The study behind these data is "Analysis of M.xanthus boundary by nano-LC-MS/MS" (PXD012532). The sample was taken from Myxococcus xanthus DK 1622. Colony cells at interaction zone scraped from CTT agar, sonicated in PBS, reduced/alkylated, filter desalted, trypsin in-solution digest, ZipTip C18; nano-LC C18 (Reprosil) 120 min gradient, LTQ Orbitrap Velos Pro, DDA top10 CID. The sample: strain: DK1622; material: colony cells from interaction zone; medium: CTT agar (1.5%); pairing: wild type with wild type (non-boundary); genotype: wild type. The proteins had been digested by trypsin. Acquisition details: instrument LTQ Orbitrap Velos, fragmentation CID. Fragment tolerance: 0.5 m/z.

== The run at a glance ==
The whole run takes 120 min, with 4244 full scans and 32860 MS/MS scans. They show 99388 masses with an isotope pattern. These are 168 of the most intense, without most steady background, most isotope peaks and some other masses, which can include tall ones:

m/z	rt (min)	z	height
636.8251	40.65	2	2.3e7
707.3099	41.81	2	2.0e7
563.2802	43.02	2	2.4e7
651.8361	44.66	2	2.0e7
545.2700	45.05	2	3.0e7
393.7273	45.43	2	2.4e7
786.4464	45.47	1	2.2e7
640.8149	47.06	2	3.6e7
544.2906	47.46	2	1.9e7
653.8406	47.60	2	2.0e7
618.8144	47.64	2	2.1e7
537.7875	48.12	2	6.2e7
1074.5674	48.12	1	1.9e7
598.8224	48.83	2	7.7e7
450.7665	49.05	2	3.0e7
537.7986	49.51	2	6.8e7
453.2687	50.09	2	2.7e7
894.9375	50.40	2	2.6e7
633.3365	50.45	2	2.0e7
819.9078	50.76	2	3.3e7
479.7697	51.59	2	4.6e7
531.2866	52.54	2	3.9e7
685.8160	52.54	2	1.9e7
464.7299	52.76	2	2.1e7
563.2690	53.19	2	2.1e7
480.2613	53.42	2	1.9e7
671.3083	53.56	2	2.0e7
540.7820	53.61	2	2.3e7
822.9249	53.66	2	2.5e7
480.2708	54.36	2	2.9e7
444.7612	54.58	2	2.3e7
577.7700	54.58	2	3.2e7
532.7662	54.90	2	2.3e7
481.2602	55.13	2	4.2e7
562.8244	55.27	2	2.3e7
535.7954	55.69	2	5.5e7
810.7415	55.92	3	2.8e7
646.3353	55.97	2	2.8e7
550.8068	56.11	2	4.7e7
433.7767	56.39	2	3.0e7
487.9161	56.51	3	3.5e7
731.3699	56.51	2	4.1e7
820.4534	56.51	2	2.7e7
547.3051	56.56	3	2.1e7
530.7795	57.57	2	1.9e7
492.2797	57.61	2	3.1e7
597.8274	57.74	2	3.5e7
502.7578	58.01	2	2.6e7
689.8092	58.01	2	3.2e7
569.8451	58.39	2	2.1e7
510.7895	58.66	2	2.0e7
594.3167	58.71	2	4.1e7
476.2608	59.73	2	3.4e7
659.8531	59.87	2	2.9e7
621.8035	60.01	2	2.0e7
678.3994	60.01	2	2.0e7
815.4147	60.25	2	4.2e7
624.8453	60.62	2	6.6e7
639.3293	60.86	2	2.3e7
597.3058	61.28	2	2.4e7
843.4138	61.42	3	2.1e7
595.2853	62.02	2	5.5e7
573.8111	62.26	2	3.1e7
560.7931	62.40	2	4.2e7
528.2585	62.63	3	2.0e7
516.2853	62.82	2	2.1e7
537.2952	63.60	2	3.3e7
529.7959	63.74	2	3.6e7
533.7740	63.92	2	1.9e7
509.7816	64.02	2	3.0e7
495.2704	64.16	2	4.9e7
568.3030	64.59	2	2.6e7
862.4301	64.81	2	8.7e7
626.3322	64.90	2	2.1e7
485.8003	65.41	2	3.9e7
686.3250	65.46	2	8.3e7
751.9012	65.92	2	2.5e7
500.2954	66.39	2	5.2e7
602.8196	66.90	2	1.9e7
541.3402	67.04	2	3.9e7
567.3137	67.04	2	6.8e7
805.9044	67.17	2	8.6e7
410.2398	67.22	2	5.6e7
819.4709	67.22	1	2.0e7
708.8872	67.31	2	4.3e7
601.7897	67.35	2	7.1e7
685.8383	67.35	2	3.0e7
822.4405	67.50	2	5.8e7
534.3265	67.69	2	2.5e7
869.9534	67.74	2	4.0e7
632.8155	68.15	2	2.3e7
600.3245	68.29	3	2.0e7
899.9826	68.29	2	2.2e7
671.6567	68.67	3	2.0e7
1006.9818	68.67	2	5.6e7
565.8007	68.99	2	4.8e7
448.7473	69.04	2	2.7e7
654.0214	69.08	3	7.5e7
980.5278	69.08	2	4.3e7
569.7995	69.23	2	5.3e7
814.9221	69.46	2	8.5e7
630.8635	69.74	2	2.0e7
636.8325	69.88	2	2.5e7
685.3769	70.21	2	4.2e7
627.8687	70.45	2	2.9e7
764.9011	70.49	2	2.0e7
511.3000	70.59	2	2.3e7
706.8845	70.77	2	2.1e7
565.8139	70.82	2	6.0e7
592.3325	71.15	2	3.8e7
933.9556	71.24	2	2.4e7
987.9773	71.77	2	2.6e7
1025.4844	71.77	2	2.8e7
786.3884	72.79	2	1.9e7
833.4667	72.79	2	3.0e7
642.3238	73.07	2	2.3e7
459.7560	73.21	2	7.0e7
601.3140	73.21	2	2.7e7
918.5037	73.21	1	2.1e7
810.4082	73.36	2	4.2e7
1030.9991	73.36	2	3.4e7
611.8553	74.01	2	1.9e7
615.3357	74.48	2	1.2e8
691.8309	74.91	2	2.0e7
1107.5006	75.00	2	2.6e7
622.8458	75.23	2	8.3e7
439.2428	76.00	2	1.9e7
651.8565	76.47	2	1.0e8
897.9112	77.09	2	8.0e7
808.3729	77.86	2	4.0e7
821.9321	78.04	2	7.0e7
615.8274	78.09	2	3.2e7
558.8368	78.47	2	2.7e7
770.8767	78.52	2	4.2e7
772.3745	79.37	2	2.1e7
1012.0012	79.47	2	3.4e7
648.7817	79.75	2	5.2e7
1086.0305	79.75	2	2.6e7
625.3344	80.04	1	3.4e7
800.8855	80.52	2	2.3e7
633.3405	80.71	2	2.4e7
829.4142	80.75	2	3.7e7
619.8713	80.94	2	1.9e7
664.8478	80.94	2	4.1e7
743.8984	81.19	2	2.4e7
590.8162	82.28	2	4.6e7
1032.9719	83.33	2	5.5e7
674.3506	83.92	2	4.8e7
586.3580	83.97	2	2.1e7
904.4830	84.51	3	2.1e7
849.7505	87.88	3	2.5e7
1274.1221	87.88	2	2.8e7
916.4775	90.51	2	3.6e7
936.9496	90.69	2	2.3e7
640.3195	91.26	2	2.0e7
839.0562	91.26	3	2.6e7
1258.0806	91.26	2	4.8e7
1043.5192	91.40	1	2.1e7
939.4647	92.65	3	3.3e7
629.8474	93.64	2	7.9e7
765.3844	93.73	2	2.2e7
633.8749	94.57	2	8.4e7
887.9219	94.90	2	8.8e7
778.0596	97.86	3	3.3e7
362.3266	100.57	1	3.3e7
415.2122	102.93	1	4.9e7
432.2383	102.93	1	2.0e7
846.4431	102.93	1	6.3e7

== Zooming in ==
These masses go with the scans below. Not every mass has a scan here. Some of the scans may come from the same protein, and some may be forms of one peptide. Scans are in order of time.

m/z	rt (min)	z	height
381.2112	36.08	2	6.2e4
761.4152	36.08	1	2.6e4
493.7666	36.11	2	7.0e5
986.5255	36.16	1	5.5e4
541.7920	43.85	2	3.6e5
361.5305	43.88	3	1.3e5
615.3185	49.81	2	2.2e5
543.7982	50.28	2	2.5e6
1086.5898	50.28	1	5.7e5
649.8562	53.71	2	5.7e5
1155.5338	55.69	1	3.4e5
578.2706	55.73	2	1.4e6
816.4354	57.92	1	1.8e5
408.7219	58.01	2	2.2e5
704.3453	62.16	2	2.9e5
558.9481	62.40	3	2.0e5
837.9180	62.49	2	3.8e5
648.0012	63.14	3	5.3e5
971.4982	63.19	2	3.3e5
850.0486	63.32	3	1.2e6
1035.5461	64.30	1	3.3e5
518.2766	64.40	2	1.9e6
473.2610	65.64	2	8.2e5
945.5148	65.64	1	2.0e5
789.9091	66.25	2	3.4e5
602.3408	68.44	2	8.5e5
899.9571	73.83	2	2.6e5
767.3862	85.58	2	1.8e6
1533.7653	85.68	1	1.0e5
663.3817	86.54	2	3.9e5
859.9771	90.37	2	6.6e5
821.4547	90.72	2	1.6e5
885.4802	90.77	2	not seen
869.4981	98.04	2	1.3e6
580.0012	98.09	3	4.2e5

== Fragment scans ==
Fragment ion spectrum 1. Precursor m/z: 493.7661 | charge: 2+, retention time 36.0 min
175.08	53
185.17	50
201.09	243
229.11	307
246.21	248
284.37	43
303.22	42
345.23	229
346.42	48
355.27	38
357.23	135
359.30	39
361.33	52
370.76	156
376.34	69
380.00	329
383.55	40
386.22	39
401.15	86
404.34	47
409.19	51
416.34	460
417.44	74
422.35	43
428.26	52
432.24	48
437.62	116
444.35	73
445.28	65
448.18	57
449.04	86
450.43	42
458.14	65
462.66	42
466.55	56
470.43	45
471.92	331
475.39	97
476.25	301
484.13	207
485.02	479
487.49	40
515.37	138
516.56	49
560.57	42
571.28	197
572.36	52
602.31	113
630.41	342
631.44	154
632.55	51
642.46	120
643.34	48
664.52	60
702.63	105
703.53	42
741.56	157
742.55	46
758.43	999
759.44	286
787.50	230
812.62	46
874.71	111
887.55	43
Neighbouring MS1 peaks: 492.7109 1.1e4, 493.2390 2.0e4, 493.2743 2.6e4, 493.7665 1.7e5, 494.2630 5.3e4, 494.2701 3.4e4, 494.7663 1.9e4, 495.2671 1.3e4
Explained peaks:
* 175.08 = y1 +R
* 246.21 = y2 +A
* 345.23 = y3 +V
* 416.34 = y4 +A
* 515.37 = y5 +V
* 630.41 = y6 +D
* 758.43 = y7 +Q
* 380.00 = y7++
* 887.55 = y8 +E
* 229.11 = b2 +VE
* 357.23 = b3 +Q
* 571.28 = b5 +DV
* 642.46 = b6 +A
* 741.56 = b7 +V
* 370.76 = y7-H2O++
* 201.09 = a2
* 485.02 = parent-H2O++
* 417.44 = y4 13C
* 516.56 = y5 13C
* 572.36 = b5 13C
* 631.44 = y6 13C
* 643.34 = b6 13C
* 742.55 = b7 13C
* 759.44 = y7 13C
Top hit: VEQDVAVAR, 0.99
Source protein: Efflux transporter, HAE1 family, outer membrane efflux protein (MXAN_5030, Q1D2D8)

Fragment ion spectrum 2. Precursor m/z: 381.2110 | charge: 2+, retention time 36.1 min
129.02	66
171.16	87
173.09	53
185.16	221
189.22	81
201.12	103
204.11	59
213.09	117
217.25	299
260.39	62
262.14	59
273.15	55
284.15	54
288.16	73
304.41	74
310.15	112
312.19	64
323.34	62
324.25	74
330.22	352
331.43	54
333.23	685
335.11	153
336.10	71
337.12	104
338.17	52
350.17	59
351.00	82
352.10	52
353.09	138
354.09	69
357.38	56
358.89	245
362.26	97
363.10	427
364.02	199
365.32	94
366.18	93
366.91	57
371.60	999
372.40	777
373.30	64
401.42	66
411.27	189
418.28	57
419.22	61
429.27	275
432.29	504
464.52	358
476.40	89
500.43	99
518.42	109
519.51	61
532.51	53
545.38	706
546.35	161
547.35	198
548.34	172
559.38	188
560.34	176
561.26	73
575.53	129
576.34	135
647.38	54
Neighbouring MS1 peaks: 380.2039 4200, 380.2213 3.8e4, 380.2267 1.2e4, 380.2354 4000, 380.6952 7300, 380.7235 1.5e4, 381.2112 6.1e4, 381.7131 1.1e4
Explained peaks:
* 262.14 = y2 +SR
* 333.23 = y3 +A
* 432.29 = y4 +V
* 545.38 = y5 +L
* 330.22 = b3 +TDL
* 429.27 = b4 +V
* 500.43 = b5 +A
* 312.19 = b3-H2O
* 411.27 = b4-H2O
* 559.38 = a6
* 546.35 = y5 13C
Top hit: TDLVASR, 0.90
Source protein: Efflux transporter, HAE1 family, outer membrane efflux protein (MXAN_5030, Q1D2D8)

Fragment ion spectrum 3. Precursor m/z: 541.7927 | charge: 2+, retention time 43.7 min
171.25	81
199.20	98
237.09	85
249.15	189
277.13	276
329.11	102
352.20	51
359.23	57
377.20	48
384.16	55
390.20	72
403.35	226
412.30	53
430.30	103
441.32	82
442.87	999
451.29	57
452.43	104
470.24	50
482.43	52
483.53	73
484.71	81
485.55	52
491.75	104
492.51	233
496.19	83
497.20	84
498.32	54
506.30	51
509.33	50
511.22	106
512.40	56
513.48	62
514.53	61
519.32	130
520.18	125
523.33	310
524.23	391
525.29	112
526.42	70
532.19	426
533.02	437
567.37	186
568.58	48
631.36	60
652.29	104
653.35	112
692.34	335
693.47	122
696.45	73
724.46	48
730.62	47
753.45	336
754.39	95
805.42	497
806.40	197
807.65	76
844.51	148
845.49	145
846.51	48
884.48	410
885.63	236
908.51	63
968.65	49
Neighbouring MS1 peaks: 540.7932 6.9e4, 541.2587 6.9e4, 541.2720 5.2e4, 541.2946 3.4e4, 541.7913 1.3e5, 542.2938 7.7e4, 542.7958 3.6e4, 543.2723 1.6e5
Explained peaks:
* 430.30 = y4
* 567.37 = y5 +H
* 753.45 = y7 +GE
* 377.20 = y7++
* 884.48 = y8 +M
* 442.87 = y8++
* 492.51 = y9++ +V
* 199.20 = b2 +VV
* 653.35 = b6
* 724.46 = b7 +A
* 908.51 = b9 +LA
* 412.30 = y4-H2O
* 171.25 = a2
* 533.02 = parent-H2O++
* 754.39 = y7 13C
* 885.63 = y8 13C
Top hit: VVMGEHALAR, 0.99
Source protein: Potassium efflux system family protein (MXAN_2260, Q1DA42)

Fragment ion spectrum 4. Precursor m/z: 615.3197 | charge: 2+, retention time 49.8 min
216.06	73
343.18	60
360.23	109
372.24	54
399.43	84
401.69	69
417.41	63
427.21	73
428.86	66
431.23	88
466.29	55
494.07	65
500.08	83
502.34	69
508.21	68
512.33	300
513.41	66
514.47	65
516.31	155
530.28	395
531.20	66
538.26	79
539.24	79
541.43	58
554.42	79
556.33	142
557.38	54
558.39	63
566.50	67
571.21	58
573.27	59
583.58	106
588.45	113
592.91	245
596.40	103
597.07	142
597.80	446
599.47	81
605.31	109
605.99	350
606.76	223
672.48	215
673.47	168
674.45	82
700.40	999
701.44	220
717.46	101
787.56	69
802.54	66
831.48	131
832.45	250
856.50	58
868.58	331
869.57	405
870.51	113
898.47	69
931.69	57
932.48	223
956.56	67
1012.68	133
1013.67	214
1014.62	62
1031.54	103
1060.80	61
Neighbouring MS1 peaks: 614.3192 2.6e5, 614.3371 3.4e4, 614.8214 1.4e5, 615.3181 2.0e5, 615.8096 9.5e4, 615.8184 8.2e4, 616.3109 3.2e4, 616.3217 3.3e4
Explained peaks:
* 700.40 = y6
* 831.48 = y7 +M
* 932.48 = y8 +T
* 1031.54 = y9 +V
* 516.31 = y9++
* 399.43 = b4
* 530.28 = b5 +M
* 856.50 = b8 +PDN
* 512.33 = b5-H2O
* 502.34 = a5
* 956.56 = a9
* 605.99 = parent-H2O++
* 513.41 = b5-H2O 13C
* 531.20 = b5 13C
* 701.44 = y6 13C
Top hit: VVVTMPDNQAR, 0.80
Source protein: Cysteine synthase (MXAN_4171, Q1D4S7), if the peptide is right

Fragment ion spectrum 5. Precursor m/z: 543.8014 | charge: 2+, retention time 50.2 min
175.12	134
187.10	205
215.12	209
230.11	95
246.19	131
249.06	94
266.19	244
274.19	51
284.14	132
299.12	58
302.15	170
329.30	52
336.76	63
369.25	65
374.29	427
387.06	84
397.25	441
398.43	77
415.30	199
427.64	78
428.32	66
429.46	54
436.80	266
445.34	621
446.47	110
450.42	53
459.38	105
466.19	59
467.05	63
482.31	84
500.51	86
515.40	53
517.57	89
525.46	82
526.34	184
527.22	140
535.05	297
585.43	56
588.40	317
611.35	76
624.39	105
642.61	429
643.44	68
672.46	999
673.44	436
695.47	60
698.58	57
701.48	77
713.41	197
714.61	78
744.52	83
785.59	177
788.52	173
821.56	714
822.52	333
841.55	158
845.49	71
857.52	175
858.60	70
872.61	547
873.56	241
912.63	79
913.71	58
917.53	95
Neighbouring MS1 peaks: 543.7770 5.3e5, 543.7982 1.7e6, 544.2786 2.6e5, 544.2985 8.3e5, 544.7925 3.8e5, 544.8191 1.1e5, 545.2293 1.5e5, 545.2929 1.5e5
Explained peaks:
* 175.12 = y1 +R
* 246.19 = y2 +A
* 374.29 = y3 +Q
* 445.34 = y4 +A
* 672.46 = y6 +QV
* 336.76 = y6++
* 785.59 = y7 +I
* 872.61 = y8 +S
* 436.80 = y8++
* 215.12 = b2 +DV
* 302.15 = b3 +S
* 415.30 = b4 +I
* 713.41 = b7 +QVA
* 841.55 = b8 +Q
* 912.63 = b9 +A
* 428.32 = y4-NH3
* 284.14 = b3-H2O
* 397.25 = b4-H2O
* 526.34 = b5-NH3
* 624.39 = b6-H2O
* 695.47 = b7-H2O
* 187.10 = a2
* 274.19 = a3
* 515.40 = a5
* 535.05 = parent-H2O++
* 398.43 = b4-H2O 13C
* 446.47 = y4 13C
* 673.44 = y6 13C
* 873.56 = y8 13C
* 913.71 = b9 13C
Top hit: DVSIQVAQAR, 0.99
Source protein: Efflux transporter, HAE1 family, outer membrane efflux protein (MXAN_5030, Q1D2D8)

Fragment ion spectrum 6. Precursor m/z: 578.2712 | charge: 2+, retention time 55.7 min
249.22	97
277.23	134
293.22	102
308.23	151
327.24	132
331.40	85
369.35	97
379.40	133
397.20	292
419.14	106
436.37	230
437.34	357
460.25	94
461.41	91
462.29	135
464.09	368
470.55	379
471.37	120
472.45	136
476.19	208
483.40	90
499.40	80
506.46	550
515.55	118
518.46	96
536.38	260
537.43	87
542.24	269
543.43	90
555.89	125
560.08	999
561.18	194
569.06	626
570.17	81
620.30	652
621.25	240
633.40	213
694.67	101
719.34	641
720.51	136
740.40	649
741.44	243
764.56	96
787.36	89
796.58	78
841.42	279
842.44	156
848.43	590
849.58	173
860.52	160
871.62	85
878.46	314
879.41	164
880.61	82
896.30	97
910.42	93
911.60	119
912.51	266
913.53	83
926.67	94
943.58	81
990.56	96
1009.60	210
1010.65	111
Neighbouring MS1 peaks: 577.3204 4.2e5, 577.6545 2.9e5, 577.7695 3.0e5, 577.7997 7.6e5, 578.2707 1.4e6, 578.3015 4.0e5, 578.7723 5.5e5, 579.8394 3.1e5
Explained peaks:
* 331.40 = y3 +ALK
* 460.25 = y4 +E
* 620.30 = y5 +C(+57.02)
* 719.34 = y6 +V
* 848.43 = y7 +E
* 506.46 = y8++ +Y
* 308.23 = b3 +SGY
* 437.34 = b4 +E
* 536.38 = b5 +V
* 896.30 = b8 +C(+57.02)EA
* 1009.60 = b9 +L
* 419.14 = b4-H2O
* 878.46 = b8-H2O
* 569.06 = parent-H2O++
* 537.43 = b5 13C
* 621.25 = y5 13C
* 720.51 = y6 13C
* 849.58 = y7 13C
* 879.41 = b8-H2O 13C
* 1010.65 = b9 13C
Top hit: SGYEVC(+57.02)EALK, 0.99
Source protein: Response regulator (MXAN_4461, Q1D3Z1)

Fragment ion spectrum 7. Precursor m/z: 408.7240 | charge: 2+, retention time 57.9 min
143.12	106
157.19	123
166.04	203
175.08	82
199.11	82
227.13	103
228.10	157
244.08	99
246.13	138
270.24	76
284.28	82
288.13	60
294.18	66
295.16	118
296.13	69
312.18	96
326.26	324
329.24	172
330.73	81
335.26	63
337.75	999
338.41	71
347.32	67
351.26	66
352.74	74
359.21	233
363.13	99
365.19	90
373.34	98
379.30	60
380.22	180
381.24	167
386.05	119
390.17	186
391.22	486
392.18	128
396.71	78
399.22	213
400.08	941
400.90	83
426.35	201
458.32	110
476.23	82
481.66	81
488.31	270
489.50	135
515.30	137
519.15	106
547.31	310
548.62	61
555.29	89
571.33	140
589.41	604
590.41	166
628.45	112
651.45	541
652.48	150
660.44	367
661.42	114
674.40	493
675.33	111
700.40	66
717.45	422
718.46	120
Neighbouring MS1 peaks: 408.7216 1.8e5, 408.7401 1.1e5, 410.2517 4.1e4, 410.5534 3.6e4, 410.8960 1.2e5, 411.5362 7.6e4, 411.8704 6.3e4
Explained peaks:
* 175.08 = y1 +R
* 246.13 = y2 +A
* 359.21 = y3 +L
* 488.31 = y4 +E
* 674.40 = y5 +W
* 337.75 = y5++
* 373.34 = y6++ +A
* 143.12 = b2 +AA
* 329.24 = b3 +W
* 458.32 = b4 +E
* 571.33 = b5 +L
* 400.08 = parent-H2O++
* 675.33 = y5 13C
Top hit: AAWELAR, 0.99
Source protein: Cysteine synthase (MXAN_4171, Q1D4S7)

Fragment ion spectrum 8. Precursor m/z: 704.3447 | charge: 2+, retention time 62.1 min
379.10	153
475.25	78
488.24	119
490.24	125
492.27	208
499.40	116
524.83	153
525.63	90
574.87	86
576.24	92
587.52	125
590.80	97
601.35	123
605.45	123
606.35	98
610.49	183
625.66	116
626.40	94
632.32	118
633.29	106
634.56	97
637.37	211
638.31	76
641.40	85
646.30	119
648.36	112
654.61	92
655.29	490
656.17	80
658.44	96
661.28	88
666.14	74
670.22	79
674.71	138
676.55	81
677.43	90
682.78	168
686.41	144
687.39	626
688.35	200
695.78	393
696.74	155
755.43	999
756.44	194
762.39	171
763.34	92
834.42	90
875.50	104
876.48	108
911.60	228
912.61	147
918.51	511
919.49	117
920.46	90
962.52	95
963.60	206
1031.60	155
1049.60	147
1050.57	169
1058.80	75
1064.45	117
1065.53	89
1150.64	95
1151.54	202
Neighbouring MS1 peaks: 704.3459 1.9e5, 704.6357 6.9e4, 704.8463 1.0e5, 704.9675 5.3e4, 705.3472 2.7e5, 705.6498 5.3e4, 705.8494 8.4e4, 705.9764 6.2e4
Explained peaks:
* 762.39 = y6
* 875.50 = y7 +I
* 962.52 = y8 +S
* 1049.60 = y9 +S
* 1150.64 = y10 +T
* 646.30 = b7
* 695.78 = parent-H2O++
* 763.34 = y6 13C
Top hit: SAVTSSIEEEVEK, 0.90
Source protein: Phosphomethylpyrimidine synthase (thiC, Q1D4L3)

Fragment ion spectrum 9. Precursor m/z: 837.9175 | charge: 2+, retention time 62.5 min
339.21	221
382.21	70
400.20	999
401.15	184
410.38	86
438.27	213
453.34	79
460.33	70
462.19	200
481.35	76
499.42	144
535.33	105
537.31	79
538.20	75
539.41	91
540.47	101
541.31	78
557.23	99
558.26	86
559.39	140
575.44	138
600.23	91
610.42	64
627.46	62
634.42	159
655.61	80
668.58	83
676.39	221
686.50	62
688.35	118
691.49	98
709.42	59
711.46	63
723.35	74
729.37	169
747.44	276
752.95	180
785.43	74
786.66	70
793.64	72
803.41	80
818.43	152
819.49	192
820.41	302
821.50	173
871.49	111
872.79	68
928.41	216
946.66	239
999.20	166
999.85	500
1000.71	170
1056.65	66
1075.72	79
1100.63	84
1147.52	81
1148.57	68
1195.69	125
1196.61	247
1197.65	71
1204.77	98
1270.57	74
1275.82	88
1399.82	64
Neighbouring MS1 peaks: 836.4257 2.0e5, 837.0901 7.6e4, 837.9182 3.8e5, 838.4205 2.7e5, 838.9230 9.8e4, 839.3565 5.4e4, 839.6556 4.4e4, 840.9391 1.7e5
Explained peaks:
* 462.19 = y4
* 575.44 = y5 +L
* 676.39 = y6 +T
* 747.44 = y7 +A
* 818.43 = y8 +A
* 946.66 = y10 +GA
* 1075.72 = y11 +E
* 1204.77 = y12 +E
* 1275.82 = y13 +A
* 723.35 = y15++ +VA
* 400.20 = b5
* 600.23 = b7 +AE
* 729.37 = b8 +E
* 928.41 = b11 +GAA
* 999.85 = b12 +A
* 1100.63 = b13 +T
* 1270.57 = b15 +LG
* 1399.82 = b16 +E
* 557.23 = y5-H2O
* 871.49 = y9-H2O
* 382.21 = b5-H2O
* 453.34 = b6-H2O
* 711.46 = b8-H2O
* 1195.69 = b14-H2O
* 401.15 = b5 13C
* 1000.71 = b12 13C
Top hit: ASAVAAEEGAAATLGETR, 0.99
Source protein: Efflux transporter, HAE1 family, outer membrane efflux protein (MXAN_5030, Q1D2D8)

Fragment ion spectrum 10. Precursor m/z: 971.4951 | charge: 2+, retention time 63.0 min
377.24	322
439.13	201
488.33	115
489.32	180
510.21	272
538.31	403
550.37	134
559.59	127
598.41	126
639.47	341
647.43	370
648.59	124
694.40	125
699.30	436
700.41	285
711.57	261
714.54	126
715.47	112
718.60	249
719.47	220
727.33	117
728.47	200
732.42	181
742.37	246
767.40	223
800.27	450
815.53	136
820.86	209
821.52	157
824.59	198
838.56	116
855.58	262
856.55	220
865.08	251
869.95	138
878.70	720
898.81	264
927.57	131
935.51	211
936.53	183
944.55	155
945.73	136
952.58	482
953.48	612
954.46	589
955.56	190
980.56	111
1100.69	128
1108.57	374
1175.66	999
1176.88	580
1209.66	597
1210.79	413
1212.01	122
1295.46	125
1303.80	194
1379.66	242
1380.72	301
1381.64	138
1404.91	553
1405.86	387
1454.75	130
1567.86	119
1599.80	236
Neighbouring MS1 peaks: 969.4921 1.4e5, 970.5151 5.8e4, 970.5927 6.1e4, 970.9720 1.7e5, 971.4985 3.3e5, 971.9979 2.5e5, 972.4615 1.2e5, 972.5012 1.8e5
Explained peaks:
* 488.33 = y4
* 1175.66 = y10
* 1303.80 = y11 +K
* 1404.91 = y12 +T
* 878.70 = y15++ +DHV
* 439.13 = b4
* 538.31 = b5 +V
* 639.47 = b6 +T
* 767.40 = b7 +K
* 1454.75 = b13
* 1567.86 = b14 +L
* 1209.66 = b11-H2O
* 510.21 = a5
* 1210.79 = b11-H2O 13C
* 1405.86 = y12 13C
Top hit: ADDHVTKPFESQVLLDK, 0.99
Source protein: Response regulator (MXAN_4461, Q1D3Z1)

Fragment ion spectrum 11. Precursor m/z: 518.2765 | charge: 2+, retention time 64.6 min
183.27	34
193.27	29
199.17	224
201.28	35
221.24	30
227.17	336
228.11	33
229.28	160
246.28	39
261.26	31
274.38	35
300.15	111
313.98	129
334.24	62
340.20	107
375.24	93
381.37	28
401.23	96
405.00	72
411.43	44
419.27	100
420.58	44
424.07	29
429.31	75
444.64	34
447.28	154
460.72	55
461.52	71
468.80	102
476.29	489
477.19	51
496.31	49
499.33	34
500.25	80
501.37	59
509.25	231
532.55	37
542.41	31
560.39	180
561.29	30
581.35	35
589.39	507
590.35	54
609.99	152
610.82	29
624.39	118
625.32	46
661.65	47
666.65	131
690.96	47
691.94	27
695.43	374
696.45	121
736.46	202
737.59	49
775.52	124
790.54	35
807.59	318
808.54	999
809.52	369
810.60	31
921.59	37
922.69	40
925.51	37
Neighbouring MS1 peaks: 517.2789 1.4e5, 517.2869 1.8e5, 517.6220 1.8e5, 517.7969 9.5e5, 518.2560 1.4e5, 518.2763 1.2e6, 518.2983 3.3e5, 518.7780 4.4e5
Explained peaks:
* 246.28 = y2 +AR
* 375.24 = y3 +E
* 476.29 = y4 +T
* 589.39 = y5 +L
* 736.46 = y6 +F
* 807.59 = y7 +A
* 229.28 = b2 +LD
* 300.15 = b3 +A
* 447.28 = b4 +F
* 560.39 = b5 +L
* 429.31 = b4-H2O
* 542.41 = b5-H2O
* 201.28 = a2
* 419.27 = a4
* 509.25 = parent-H2O++
* 477.19 = y4 13C
* 561.29 = b5 13C
* 590.35 = y5 13C
* 737.59 = y6 13C
Top hit: LDAFLTEAR, 0.99
Source protein: Efflux transporter, HAE1 family, outer membrane efflux protein (MXAN_5030, Q1D2D8)

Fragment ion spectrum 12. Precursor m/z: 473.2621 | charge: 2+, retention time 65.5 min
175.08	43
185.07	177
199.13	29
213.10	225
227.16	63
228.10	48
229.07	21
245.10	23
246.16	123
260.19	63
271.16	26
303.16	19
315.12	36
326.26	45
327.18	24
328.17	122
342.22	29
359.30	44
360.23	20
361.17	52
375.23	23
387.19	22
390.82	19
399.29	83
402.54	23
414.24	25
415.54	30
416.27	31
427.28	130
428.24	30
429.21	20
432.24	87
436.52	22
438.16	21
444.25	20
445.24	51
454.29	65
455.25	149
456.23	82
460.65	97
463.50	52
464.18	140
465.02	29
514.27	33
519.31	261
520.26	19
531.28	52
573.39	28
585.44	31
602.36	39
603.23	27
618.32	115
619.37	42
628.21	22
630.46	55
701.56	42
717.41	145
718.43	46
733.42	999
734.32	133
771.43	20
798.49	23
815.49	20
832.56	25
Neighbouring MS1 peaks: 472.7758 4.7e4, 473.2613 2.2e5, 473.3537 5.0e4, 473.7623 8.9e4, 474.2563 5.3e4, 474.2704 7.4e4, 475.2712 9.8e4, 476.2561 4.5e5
Explained peaks:
* 175.08 = y1 +R
* 361.17 = y2 +W
* 432.24 = y3 +A
* 519.31 = y4 +S
* 618.32 = y5 +V
* 733.42 = y6 +D
* 213.10 = b2 +LV
* 328.17 = b3 +D
* 427.28 = b4 +V
* 514.27 = b5 +S
* 585.44 = b6 +A
* 771.43 = b7 +W
* 414.24 = y3-H2O
* 815.49 = y7-NH3
* 185.07 = a2
* 399.29 = a4
* 464.18 = parent-H2O++
* 428.24 = b4 13C
* 520.26 = y4 13C
* 619.37 = y5 13C
* 734.32 = y6 13C
Top hit: LVDVSAWR, 0.99
Source protein: Efflux transporter, HAE1 family, outer membrane efflux protein (MXAN_5030, Q1D2D8)

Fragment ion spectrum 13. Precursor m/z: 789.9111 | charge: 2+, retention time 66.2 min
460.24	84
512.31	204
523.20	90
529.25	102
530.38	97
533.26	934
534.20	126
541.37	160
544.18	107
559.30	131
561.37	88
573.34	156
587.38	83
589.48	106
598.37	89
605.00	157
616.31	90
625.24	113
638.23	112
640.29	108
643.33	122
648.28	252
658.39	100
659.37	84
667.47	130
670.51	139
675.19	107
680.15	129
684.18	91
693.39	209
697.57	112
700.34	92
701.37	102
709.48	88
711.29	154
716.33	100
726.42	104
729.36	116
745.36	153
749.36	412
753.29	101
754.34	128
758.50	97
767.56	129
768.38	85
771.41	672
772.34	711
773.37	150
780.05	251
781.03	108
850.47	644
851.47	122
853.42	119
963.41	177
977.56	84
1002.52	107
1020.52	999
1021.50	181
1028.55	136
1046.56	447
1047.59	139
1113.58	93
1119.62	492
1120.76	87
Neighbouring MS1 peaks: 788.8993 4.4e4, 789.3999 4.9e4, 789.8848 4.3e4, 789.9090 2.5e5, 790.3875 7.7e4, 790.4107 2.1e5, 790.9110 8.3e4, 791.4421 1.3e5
Explained peaks:
* 533.26 = y5
* 648.28 = y6 +D
* 749.36 = y7 +T
* 850.47 = y8 +T
* 963.41 = y9 +L
* 1020.52 = y10 +G
* 1119.62 = y11 +V
* 460.24 = b5
* 559.30 = b6 +V
* 616.31 = b7 +G
* 729.36 = b8 +L
* 1046.56 = b11 +TTD
* 1002.52 = y10-H2O
* 541.37 = b6-H2O
* 598.37 = b7-H2O
* 1028.55 = b11-H2O
* 534.20 = y5 13C
* 851.47 = y8 13C
* 1021.50 = y10 13C
* 1047.59 = b11 13C
* 1120.76 = y11 13C
Top hit: LSSTAVGLTTDPGFGR, 0.90
Source protein: Efflux transporter, HAE1 family, outer membrane efflux protein (MXAN_5030, Q1D2D8)

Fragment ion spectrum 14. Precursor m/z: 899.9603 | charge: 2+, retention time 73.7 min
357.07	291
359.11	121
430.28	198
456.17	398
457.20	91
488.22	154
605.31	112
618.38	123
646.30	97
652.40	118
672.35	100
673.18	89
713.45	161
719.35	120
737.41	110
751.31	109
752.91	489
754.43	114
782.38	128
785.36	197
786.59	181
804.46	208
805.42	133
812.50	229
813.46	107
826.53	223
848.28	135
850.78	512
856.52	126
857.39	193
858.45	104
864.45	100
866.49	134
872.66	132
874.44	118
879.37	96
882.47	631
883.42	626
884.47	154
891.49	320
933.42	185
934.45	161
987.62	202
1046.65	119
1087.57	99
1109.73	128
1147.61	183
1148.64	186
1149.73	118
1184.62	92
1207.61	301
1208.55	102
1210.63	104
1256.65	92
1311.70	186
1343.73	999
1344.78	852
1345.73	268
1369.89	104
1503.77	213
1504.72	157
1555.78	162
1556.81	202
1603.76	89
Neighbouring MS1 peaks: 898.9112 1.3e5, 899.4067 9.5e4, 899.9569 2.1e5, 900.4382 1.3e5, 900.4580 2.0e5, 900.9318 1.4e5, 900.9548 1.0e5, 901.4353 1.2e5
Explained peaks:
* 488.22 = y4
* 804.46 = y8
* 933.42 = y9 +E
* 1046.65 = y10 +I
* 1147.61 = y11 +T
* 1343.73 = y13 +PV
* 672.35 = y13++
* 1503.77 = y14 +C(+57.02)
* 850.78 = y16++ +PV
* 456.17 = b4
* 652.40 = b6 +PV
* 866.49 = b8 +TI
* 1311.70 = b13
* 1555.78 = b15 +LM
* 457.20 = b4 13C
* 805.42 = y8 13C
* 1344.78 = y13 13C
* 1504.72 = y14 13C
Top hit: VPVC(+57.02)PVTIEGSGDLMPK, 0.99
Source protein: 1-acyl-sn-glycerol-3-phosphate acyltransferase (MXAN_3330, Q1D744)

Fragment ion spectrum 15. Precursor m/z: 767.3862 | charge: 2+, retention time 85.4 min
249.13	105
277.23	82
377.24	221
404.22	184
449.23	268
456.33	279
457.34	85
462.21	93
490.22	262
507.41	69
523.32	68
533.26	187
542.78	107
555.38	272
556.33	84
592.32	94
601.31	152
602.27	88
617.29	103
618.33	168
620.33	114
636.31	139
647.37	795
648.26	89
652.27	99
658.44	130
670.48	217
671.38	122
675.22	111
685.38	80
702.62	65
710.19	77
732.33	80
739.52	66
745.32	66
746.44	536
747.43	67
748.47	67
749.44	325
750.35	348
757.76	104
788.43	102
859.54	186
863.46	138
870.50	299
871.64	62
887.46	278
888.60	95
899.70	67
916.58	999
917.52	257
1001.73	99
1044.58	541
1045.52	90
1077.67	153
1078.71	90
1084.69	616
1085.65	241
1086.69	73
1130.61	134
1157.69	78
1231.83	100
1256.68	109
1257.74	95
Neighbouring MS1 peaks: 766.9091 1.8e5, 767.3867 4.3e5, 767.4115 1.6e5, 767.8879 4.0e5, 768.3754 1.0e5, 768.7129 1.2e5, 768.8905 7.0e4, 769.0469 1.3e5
Explained peaks:
* 404.22 = y3 +TQR
* 533.26 = y4 +E
* 647.37 = y5 +N
* 746.44 = y6 +V
* 859.54 = y7 +L
* 916.58 = y8 +G
* 1044.58 = y9 +Q
* 1157.69 = y10 +L
* 636.31 = y11++ +N
* 710.19 = y12++ +F
* 377.24 = b3 +DFN
* 490.22 = b4 +L
* 618.33 = b5 +Q
* 675.22 = b6 +G
* 788.43 = b7 +L
* 887.46 = b8 +V
* 1130.61 = b10 +NE
* 601.31 = b5-NH3
* 870.50 = b8-NH3
* 462.21 = a4
* 648.26 = y5 13C
* 747.43 = y6 13C
* 871.64 = b8-NH3 13C
* 888.60 = b8 13C
* 917.52 = y8 13C
* 1045.52 = y9 13C
Top hit: DFNLQGLVNETQR, 0.99
Source protein: Efflux transporter, HAE1 family, outer membrane efflux protein (MXAN_5030, Q1D2D8)

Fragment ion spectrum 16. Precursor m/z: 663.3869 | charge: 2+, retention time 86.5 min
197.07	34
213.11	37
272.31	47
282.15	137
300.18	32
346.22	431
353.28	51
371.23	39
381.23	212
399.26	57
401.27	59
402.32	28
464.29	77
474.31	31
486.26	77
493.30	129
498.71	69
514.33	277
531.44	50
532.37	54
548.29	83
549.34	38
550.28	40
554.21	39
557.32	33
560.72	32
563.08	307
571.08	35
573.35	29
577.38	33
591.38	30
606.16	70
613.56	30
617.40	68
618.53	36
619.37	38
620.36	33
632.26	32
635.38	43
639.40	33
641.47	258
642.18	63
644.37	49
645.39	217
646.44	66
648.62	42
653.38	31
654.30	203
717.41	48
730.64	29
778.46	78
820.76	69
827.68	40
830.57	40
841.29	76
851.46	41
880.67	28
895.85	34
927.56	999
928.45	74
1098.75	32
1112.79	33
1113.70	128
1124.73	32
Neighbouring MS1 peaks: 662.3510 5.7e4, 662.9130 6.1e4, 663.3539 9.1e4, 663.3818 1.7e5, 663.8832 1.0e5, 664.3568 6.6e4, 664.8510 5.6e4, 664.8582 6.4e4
Explained peaks:
* 531.44 = y5
* 717.41 = y6 +W
* 830.57 = y7 +I
* 927.56 = y8 +P
* 1113.70 = y10 +SV
* 213.11 = b2 +VL
* 300.18 = b3 +S
* 399.26 = b4 +V
* 548.29 = y10-H2O++
* 282.15 = b3-H2O
* 381.23 = b4-H2O
* 591.38 = b6-H2O
* 272.31 = a3
* 371.23 = a4
* 654.30 = parent-H2O++
* 928.45 = y8 13C
Top hit: VLSVPIWEGGLR, 0.99
Source protein: Efflux transporter, HAE1 family, outer membrane efflux protein (MXAN_5030, Q1D2D8)

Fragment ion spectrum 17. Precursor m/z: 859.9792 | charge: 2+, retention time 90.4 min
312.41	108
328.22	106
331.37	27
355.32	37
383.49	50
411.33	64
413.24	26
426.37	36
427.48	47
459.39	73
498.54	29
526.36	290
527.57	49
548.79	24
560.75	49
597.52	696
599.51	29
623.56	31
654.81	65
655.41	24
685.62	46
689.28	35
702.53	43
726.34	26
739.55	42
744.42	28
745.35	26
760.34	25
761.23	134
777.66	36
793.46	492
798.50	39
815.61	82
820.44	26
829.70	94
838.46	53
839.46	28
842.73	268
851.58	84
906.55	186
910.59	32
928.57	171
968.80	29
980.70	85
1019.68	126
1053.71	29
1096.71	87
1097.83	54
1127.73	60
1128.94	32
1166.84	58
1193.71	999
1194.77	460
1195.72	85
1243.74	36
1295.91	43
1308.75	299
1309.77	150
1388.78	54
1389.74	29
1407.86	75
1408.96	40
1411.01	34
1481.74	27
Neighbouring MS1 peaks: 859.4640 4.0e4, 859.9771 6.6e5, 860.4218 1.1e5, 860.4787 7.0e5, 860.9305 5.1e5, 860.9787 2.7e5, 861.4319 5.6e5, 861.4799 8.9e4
Explained peaks:
* 798.50 = y6
* 1096.71 = y10
* 1193.71 = y11 +P
* 597.52 = y11++
* 1308.75 = y12 +D
* 1407.86 = y13 +V
* 761.23 = y14++ +L
* 312.41 = b3 +VVL
* 411.33 = b4 +V
* 526.36 = b5 +D
* 623.56 = b6 +P
* 777.66 = b8 +PG
* 838.46 = y7-NH3
* 702.53 = b7-H2O
* 383.49 = a4
* 498.54 = a5
* 839.46 = y7-NH3 13C
* 1097.83 = y10 13C
* 1194.77 = y11 13C
* 1309.77 = y12 13C
* 1408.96 = y13 13C
Top hit: VVLVDPPGSGLFTYVR, 0.99
Source protein: Cysteine synthase (MXAN_4171, Q1D4S7)

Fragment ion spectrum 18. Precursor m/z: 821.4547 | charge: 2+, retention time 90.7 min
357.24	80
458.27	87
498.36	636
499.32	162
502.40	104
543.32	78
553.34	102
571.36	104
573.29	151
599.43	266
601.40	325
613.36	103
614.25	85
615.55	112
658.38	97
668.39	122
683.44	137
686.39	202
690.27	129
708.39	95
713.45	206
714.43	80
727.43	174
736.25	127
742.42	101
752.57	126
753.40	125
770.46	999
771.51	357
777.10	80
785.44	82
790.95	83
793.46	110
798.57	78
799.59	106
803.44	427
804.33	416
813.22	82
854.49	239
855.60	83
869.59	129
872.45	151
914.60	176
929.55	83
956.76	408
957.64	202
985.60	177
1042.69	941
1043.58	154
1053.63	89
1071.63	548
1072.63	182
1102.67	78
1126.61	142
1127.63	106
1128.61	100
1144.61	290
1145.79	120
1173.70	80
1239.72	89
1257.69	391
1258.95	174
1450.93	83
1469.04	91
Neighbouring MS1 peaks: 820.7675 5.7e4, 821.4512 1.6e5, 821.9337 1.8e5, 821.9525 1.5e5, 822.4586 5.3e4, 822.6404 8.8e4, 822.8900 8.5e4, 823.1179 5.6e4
Explained peaks:
* 498.36 = y4
* 599.43 = y5 +T
* 713.45 = y6 +N
* 770.46 = y7 +G
* 869.59 = y8 +V
* 956.76 = y9 +S
* 1071.63 = y10 +D
* 1257.69 = y11 +W
* 571.36 = b5
* 686.39 = b6 +D
* 872.45 = b8 +SV
* 929.55 = b9 +G
* 1144.61 = b11 +NT
* 1053.63 = y10-H2O
* 1239.72 = y11-H2O
* 553.34 = b5-H2O
* 668.39 = b6-H2O
* 854.49 = b8-H2O
* 1126.61 = b11-H2O
* 357.24 = a4
* 543.32 = a5
* 658.38 = a6
* 499.32 = y4 13C
* 714.43 = y6 13C
* 771.51 = y7 13C
* 855.60 = b8-H2O 13C
* 957.64 = y9 13C
* 1072.63 = y10 13C
* 1127.63 = b11-H2O 13C
* 1145.79 = b11 13C
Top hit: IGTLWDSVGNTPLLR, 0.99
Source protein: Cysteine synthase (MXAN_4171, Q1D4S7)

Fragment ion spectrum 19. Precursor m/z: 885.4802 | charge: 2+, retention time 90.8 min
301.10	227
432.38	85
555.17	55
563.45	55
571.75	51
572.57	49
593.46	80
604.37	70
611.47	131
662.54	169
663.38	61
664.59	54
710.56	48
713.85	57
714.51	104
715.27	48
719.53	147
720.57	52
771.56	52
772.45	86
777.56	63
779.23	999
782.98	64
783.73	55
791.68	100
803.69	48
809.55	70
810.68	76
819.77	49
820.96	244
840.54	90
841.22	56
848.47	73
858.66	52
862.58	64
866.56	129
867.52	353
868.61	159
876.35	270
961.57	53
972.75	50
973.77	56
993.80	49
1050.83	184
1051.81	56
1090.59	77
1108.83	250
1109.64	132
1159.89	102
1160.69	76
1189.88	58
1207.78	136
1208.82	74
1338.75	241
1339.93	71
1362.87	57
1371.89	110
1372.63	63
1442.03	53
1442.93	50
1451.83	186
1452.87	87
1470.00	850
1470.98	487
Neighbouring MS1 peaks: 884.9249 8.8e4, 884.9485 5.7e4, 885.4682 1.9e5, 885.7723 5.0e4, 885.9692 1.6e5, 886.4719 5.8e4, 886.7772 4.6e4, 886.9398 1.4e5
Explained peaks:
* 301.10 = y3 +PGK
* 432.38 = y4 +M
* 563.45 = y5 +M
* 662.54 = y6 +V
* 777.56 = y7 +D
* 848.47 = y8 +A
* 961.57 = y9 +L
* 1159.89 = y11 +VV
* 1371.89 = y13 +PD
* 820.96 = y15++ +LR
* 611.47 = b5
* 710.56 = b6 +V
* 809.55 = b7 +V
* 993.80 = b9 +LA
* 1108.83 = b10 +D
* 1207.78 = b11 +V
* 1338.75 = b12 +M
* 1470.00 = b13 +M
* 593.46 = b5-H2O
* 791.68 = b7-H2O
* 1189.88 = b11-H2O
* 1451.83 = b13-H2O
* 663.38 = y6 13C
* 1109.64 = b10 13C
* 1208.82 = b11 13C
* 1339.93 = b12 13C
* 1470.98 = b13 13C
Top hit: ELRPDVVLADVMMPGK, 0.90
Source protein: Response regulator (MXAN_4461, Q1D3Z1)

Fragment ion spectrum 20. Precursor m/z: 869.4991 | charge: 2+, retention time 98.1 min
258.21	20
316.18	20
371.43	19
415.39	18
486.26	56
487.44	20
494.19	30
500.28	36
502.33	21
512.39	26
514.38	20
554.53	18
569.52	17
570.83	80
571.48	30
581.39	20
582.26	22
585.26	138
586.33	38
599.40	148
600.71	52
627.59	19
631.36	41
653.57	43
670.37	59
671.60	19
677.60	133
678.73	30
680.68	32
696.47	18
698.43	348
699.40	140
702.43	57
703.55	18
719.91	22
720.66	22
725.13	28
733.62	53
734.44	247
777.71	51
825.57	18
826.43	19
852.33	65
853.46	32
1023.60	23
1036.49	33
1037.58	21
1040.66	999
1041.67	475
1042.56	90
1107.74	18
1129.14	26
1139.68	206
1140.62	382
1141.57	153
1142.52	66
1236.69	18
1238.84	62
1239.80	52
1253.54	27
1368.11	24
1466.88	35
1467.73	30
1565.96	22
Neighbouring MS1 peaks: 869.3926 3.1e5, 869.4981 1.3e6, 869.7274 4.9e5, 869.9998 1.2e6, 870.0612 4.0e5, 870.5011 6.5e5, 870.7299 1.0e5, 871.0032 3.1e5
Explained peaks:
* 502.33 = y4
* 631.36 = y5 +E
* 702.43 = y6 +A
* 1040.66 = y9 +PQL
* 1139.68 = y10 +V
* 1238.84 = y11 +V
* 500.28 = b4
* 599.40 = b5 +V
* 698.43 = b6 +V
* 1036.49 = b9 +PQL
* 1107.74 = b10 +A
* 1236.69 = b11 +E
* 1023.60 = y9-NH3
* 581.39 = b5-H2O
* 571.48 = a5
* 670.37 = a6
* 699.40 = b6 13C
* 703.55 = y6 13C
* 1037.58 = b9 13C
* 1041.67 = y9 13C
* 1239.80 = y11 13C
Top hit: IAWEVVPQLAETIIR, 0.99
Source protein: Response regulator (MXAN_4461, Q1D3Z1)

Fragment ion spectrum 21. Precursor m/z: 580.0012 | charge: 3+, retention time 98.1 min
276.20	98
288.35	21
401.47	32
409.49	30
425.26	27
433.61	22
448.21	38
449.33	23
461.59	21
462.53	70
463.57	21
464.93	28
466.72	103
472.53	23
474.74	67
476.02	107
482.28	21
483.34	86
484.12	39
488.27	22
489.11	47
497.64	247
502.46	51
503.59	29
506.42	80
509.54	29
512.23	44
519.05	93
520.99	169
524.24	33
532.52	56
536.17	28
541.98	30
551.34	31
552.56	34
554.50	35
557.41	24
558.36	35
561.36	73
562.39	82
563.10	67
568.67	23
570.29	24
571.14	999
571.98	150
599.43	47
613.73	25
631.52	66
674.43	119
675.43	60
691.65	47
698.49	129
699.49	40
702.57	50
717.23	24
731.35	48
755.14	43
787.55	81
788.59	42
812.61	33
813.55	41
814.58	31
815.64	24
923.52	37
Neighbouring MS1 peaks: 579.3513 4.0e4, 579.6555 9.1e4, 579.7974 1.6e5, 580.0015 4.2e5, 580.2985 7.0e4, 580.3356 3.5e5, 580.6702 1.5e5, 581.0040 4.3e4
Same neutral mass as scan 20, in a different charge state and at about the same time. Recurring here: scan 20's b5, b6, y4, y5 and y6.
Explained peaks:
* 288.35 = y2 +IR
* 401.47 = y3 +I
* 502.46 = y4 +T
* 631.52 = y5 +E
* 702.57 = y6 +A
* 520.99 = y9++ +PQL
* 599.43 = b5
* 698.49 = b6 +V
* 923.52 = b8 +PQ
* 519.05 = b9++ +L
* 483.34 = b4-NH3
* 699.49 = b6 13C
Top hit: IAWEVVPQLAETIIR, 0.99
Source protein: Response regulator (MXAN_4461, Q1D3Z1)

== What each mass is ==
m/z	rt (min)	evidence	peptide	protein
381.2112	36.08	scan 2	TDLVASR	Efflux transporter, HAE1 family, outer membrane efflux protein (Q1D2D8)
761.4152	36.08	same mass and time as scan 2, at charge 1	TDLVASR	Efflux transporter, HAE1 family, outer membrane efflux protein (Q1D2D8)
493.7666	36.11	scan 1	VEQDVAVAR	Efflux transporter, HAE1 family, outer membrane efflux protein (Q1D2D8)
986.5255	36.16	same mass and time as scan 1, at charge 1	VEQDVAVAR	Efflux transporter, HAE1 family, outer membrane efflux protein (Q1D2D8)
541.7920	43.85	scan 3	VVMGEHALAR	Potassium efflux system family protein (Q1DA42)
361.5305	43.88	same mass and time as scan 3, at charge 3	VVMGEHALAR	Potassium efflux system family protein (Q1DA42)
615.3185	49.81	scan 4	VVVTMPDNQAR (uncertain)	Cysteine synthase (Q1D4S7), if the peptide is right
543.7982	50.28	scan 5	DVSIQVAQAR	Efflux transporter, HAE1 family, outer membrane efflux protein (Q1D2D8)
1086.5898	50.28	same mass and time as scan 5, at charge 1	DVSIQVAQAR	Efflux transporter, HAE1 family, outer membrane efflux protein (Q1D2D8)
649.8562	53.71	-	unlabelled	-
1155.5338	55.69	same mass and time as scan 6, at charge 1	SGYEVC(+57.02)EALK	Response regulator (Q1D3Z1)
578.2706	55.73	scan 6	SGYEVC(+57.02)EALK	Response regulator (Q1D3Z1)
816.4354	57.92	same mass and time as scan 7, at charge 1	AAWELAR	Cysteine synthase (Q1D4S7)
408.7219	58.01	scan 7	AAWELAR	Cysteine synthase (Q1D4S7)
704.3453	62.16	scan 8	SAVTSSIEEEVEK	thiC
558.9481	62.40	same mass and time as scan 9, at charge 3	ASAVAAEEGAAATLGETR	Efflux transporter, HAE1 family, outer membrane efflux protein (Q1D2D8)
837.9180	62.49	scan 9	ASAVAAEEGAAATLGETR	Efflux transporter, HAE1 family, outer membrane efflux protein (Q1D2D8)
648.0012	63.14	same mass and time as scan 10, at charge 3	ADDHVTKPFESQVLLDK	Response regulator (Q1D3Z1)
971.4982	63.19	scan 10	ADDHVTKPFESQVLLDK	Response regulator (Q1D3Z1)
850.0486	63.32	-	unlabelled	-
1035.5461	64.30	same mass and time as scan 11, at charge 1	LDAFLTEAR	Efflux transporter, HAE1 family, outer membrane efflux protein (Q1D2D8)
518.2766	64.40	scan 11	LDAFLTEAR	Efflux transporter, HAE1 family, outer membrane efflux protein (Q1D2D8)
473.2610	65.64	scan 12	LVDVSAWR	Efflux transporter, HAE1 family, outer membrane efflux protein (Q1D2D8)
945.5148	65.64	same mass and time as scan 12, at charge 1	LVDVSAWR	Efflux transporter, HAE1 family, outer membrane efflux protein (Q1D2D8)
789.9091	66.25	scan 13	LSSTAVGLTTDPGFGR	Efflux transporter, HAE1 family, outer membrane efflux protein (Q1D2D8)
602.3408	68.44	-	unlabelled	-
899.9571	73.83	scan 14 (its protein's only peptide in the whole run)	VPVC(+57.02)PVTIEGSGDLMPK	1-acyl-sn-glycerol-3-phosphate acyltransferase (Q1D744) (rests on one peptide)
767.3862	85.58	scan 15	DFNLQGLVNETQR	Efflux transporter, HAE1 family, outer membrane efflux protein (Q1D2D8)
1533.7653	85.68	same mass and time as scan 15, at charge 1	DFNLQGLVNETQR	Efflux transporter, HAE1 family, outer membrane efflux protein (Q1D2D8)
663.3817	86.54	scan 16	VLSVPIWEGGLR	Efflux transporter, HAE1 family, outer membrane efflux protein (Q1D2D8)
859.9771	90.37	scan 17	VVLVDPPGSGLFTYVR	Cysteine synthase (Q1D4S7)
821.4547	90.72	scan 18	IGTLWDSVGNTPLLR	Cysteine synthase (Q1D4S7)
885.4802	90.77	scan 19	ELRPDVVLADVMMPGK	Response regulator (Q1D3Z1)
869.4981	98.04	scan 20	IAWEVVPQLAETIIR	Response regulator (Q1D3Z1)
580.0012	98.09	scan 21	IAWEVVPQLAETIIR	Response regulator (Q1D3Z1)

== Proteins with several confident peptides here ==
- Scans 1, 2, 5, 9, 11, 12, 13, 15 and 16: 9 peptides of Efflux transporter, HAE1 family, outer membrane efflux protein (MXAN_5030, Q1D2D8). These scans cover residues 141-148, 151-168, 223-231, 263-275, 287-293, 316-331, 340-351, 375-384 and 451-459 of its 462 residues.
- Scans 6, 10, 19, 20 and 21: 4 peptides of Response regulator (MXAN_4461, Q1D3Z1). These scans cover residues 44-69, 99-115 and 392-406 of its 420 residues.
- Scans 7, 17 and 18: 3 peptides of Cysteine synthase (MXAN_4171, Q1D4S7). These scans cover residues 5-19, 201-216 and 281-287 of its 330 residues. Scan 4 may belong here too.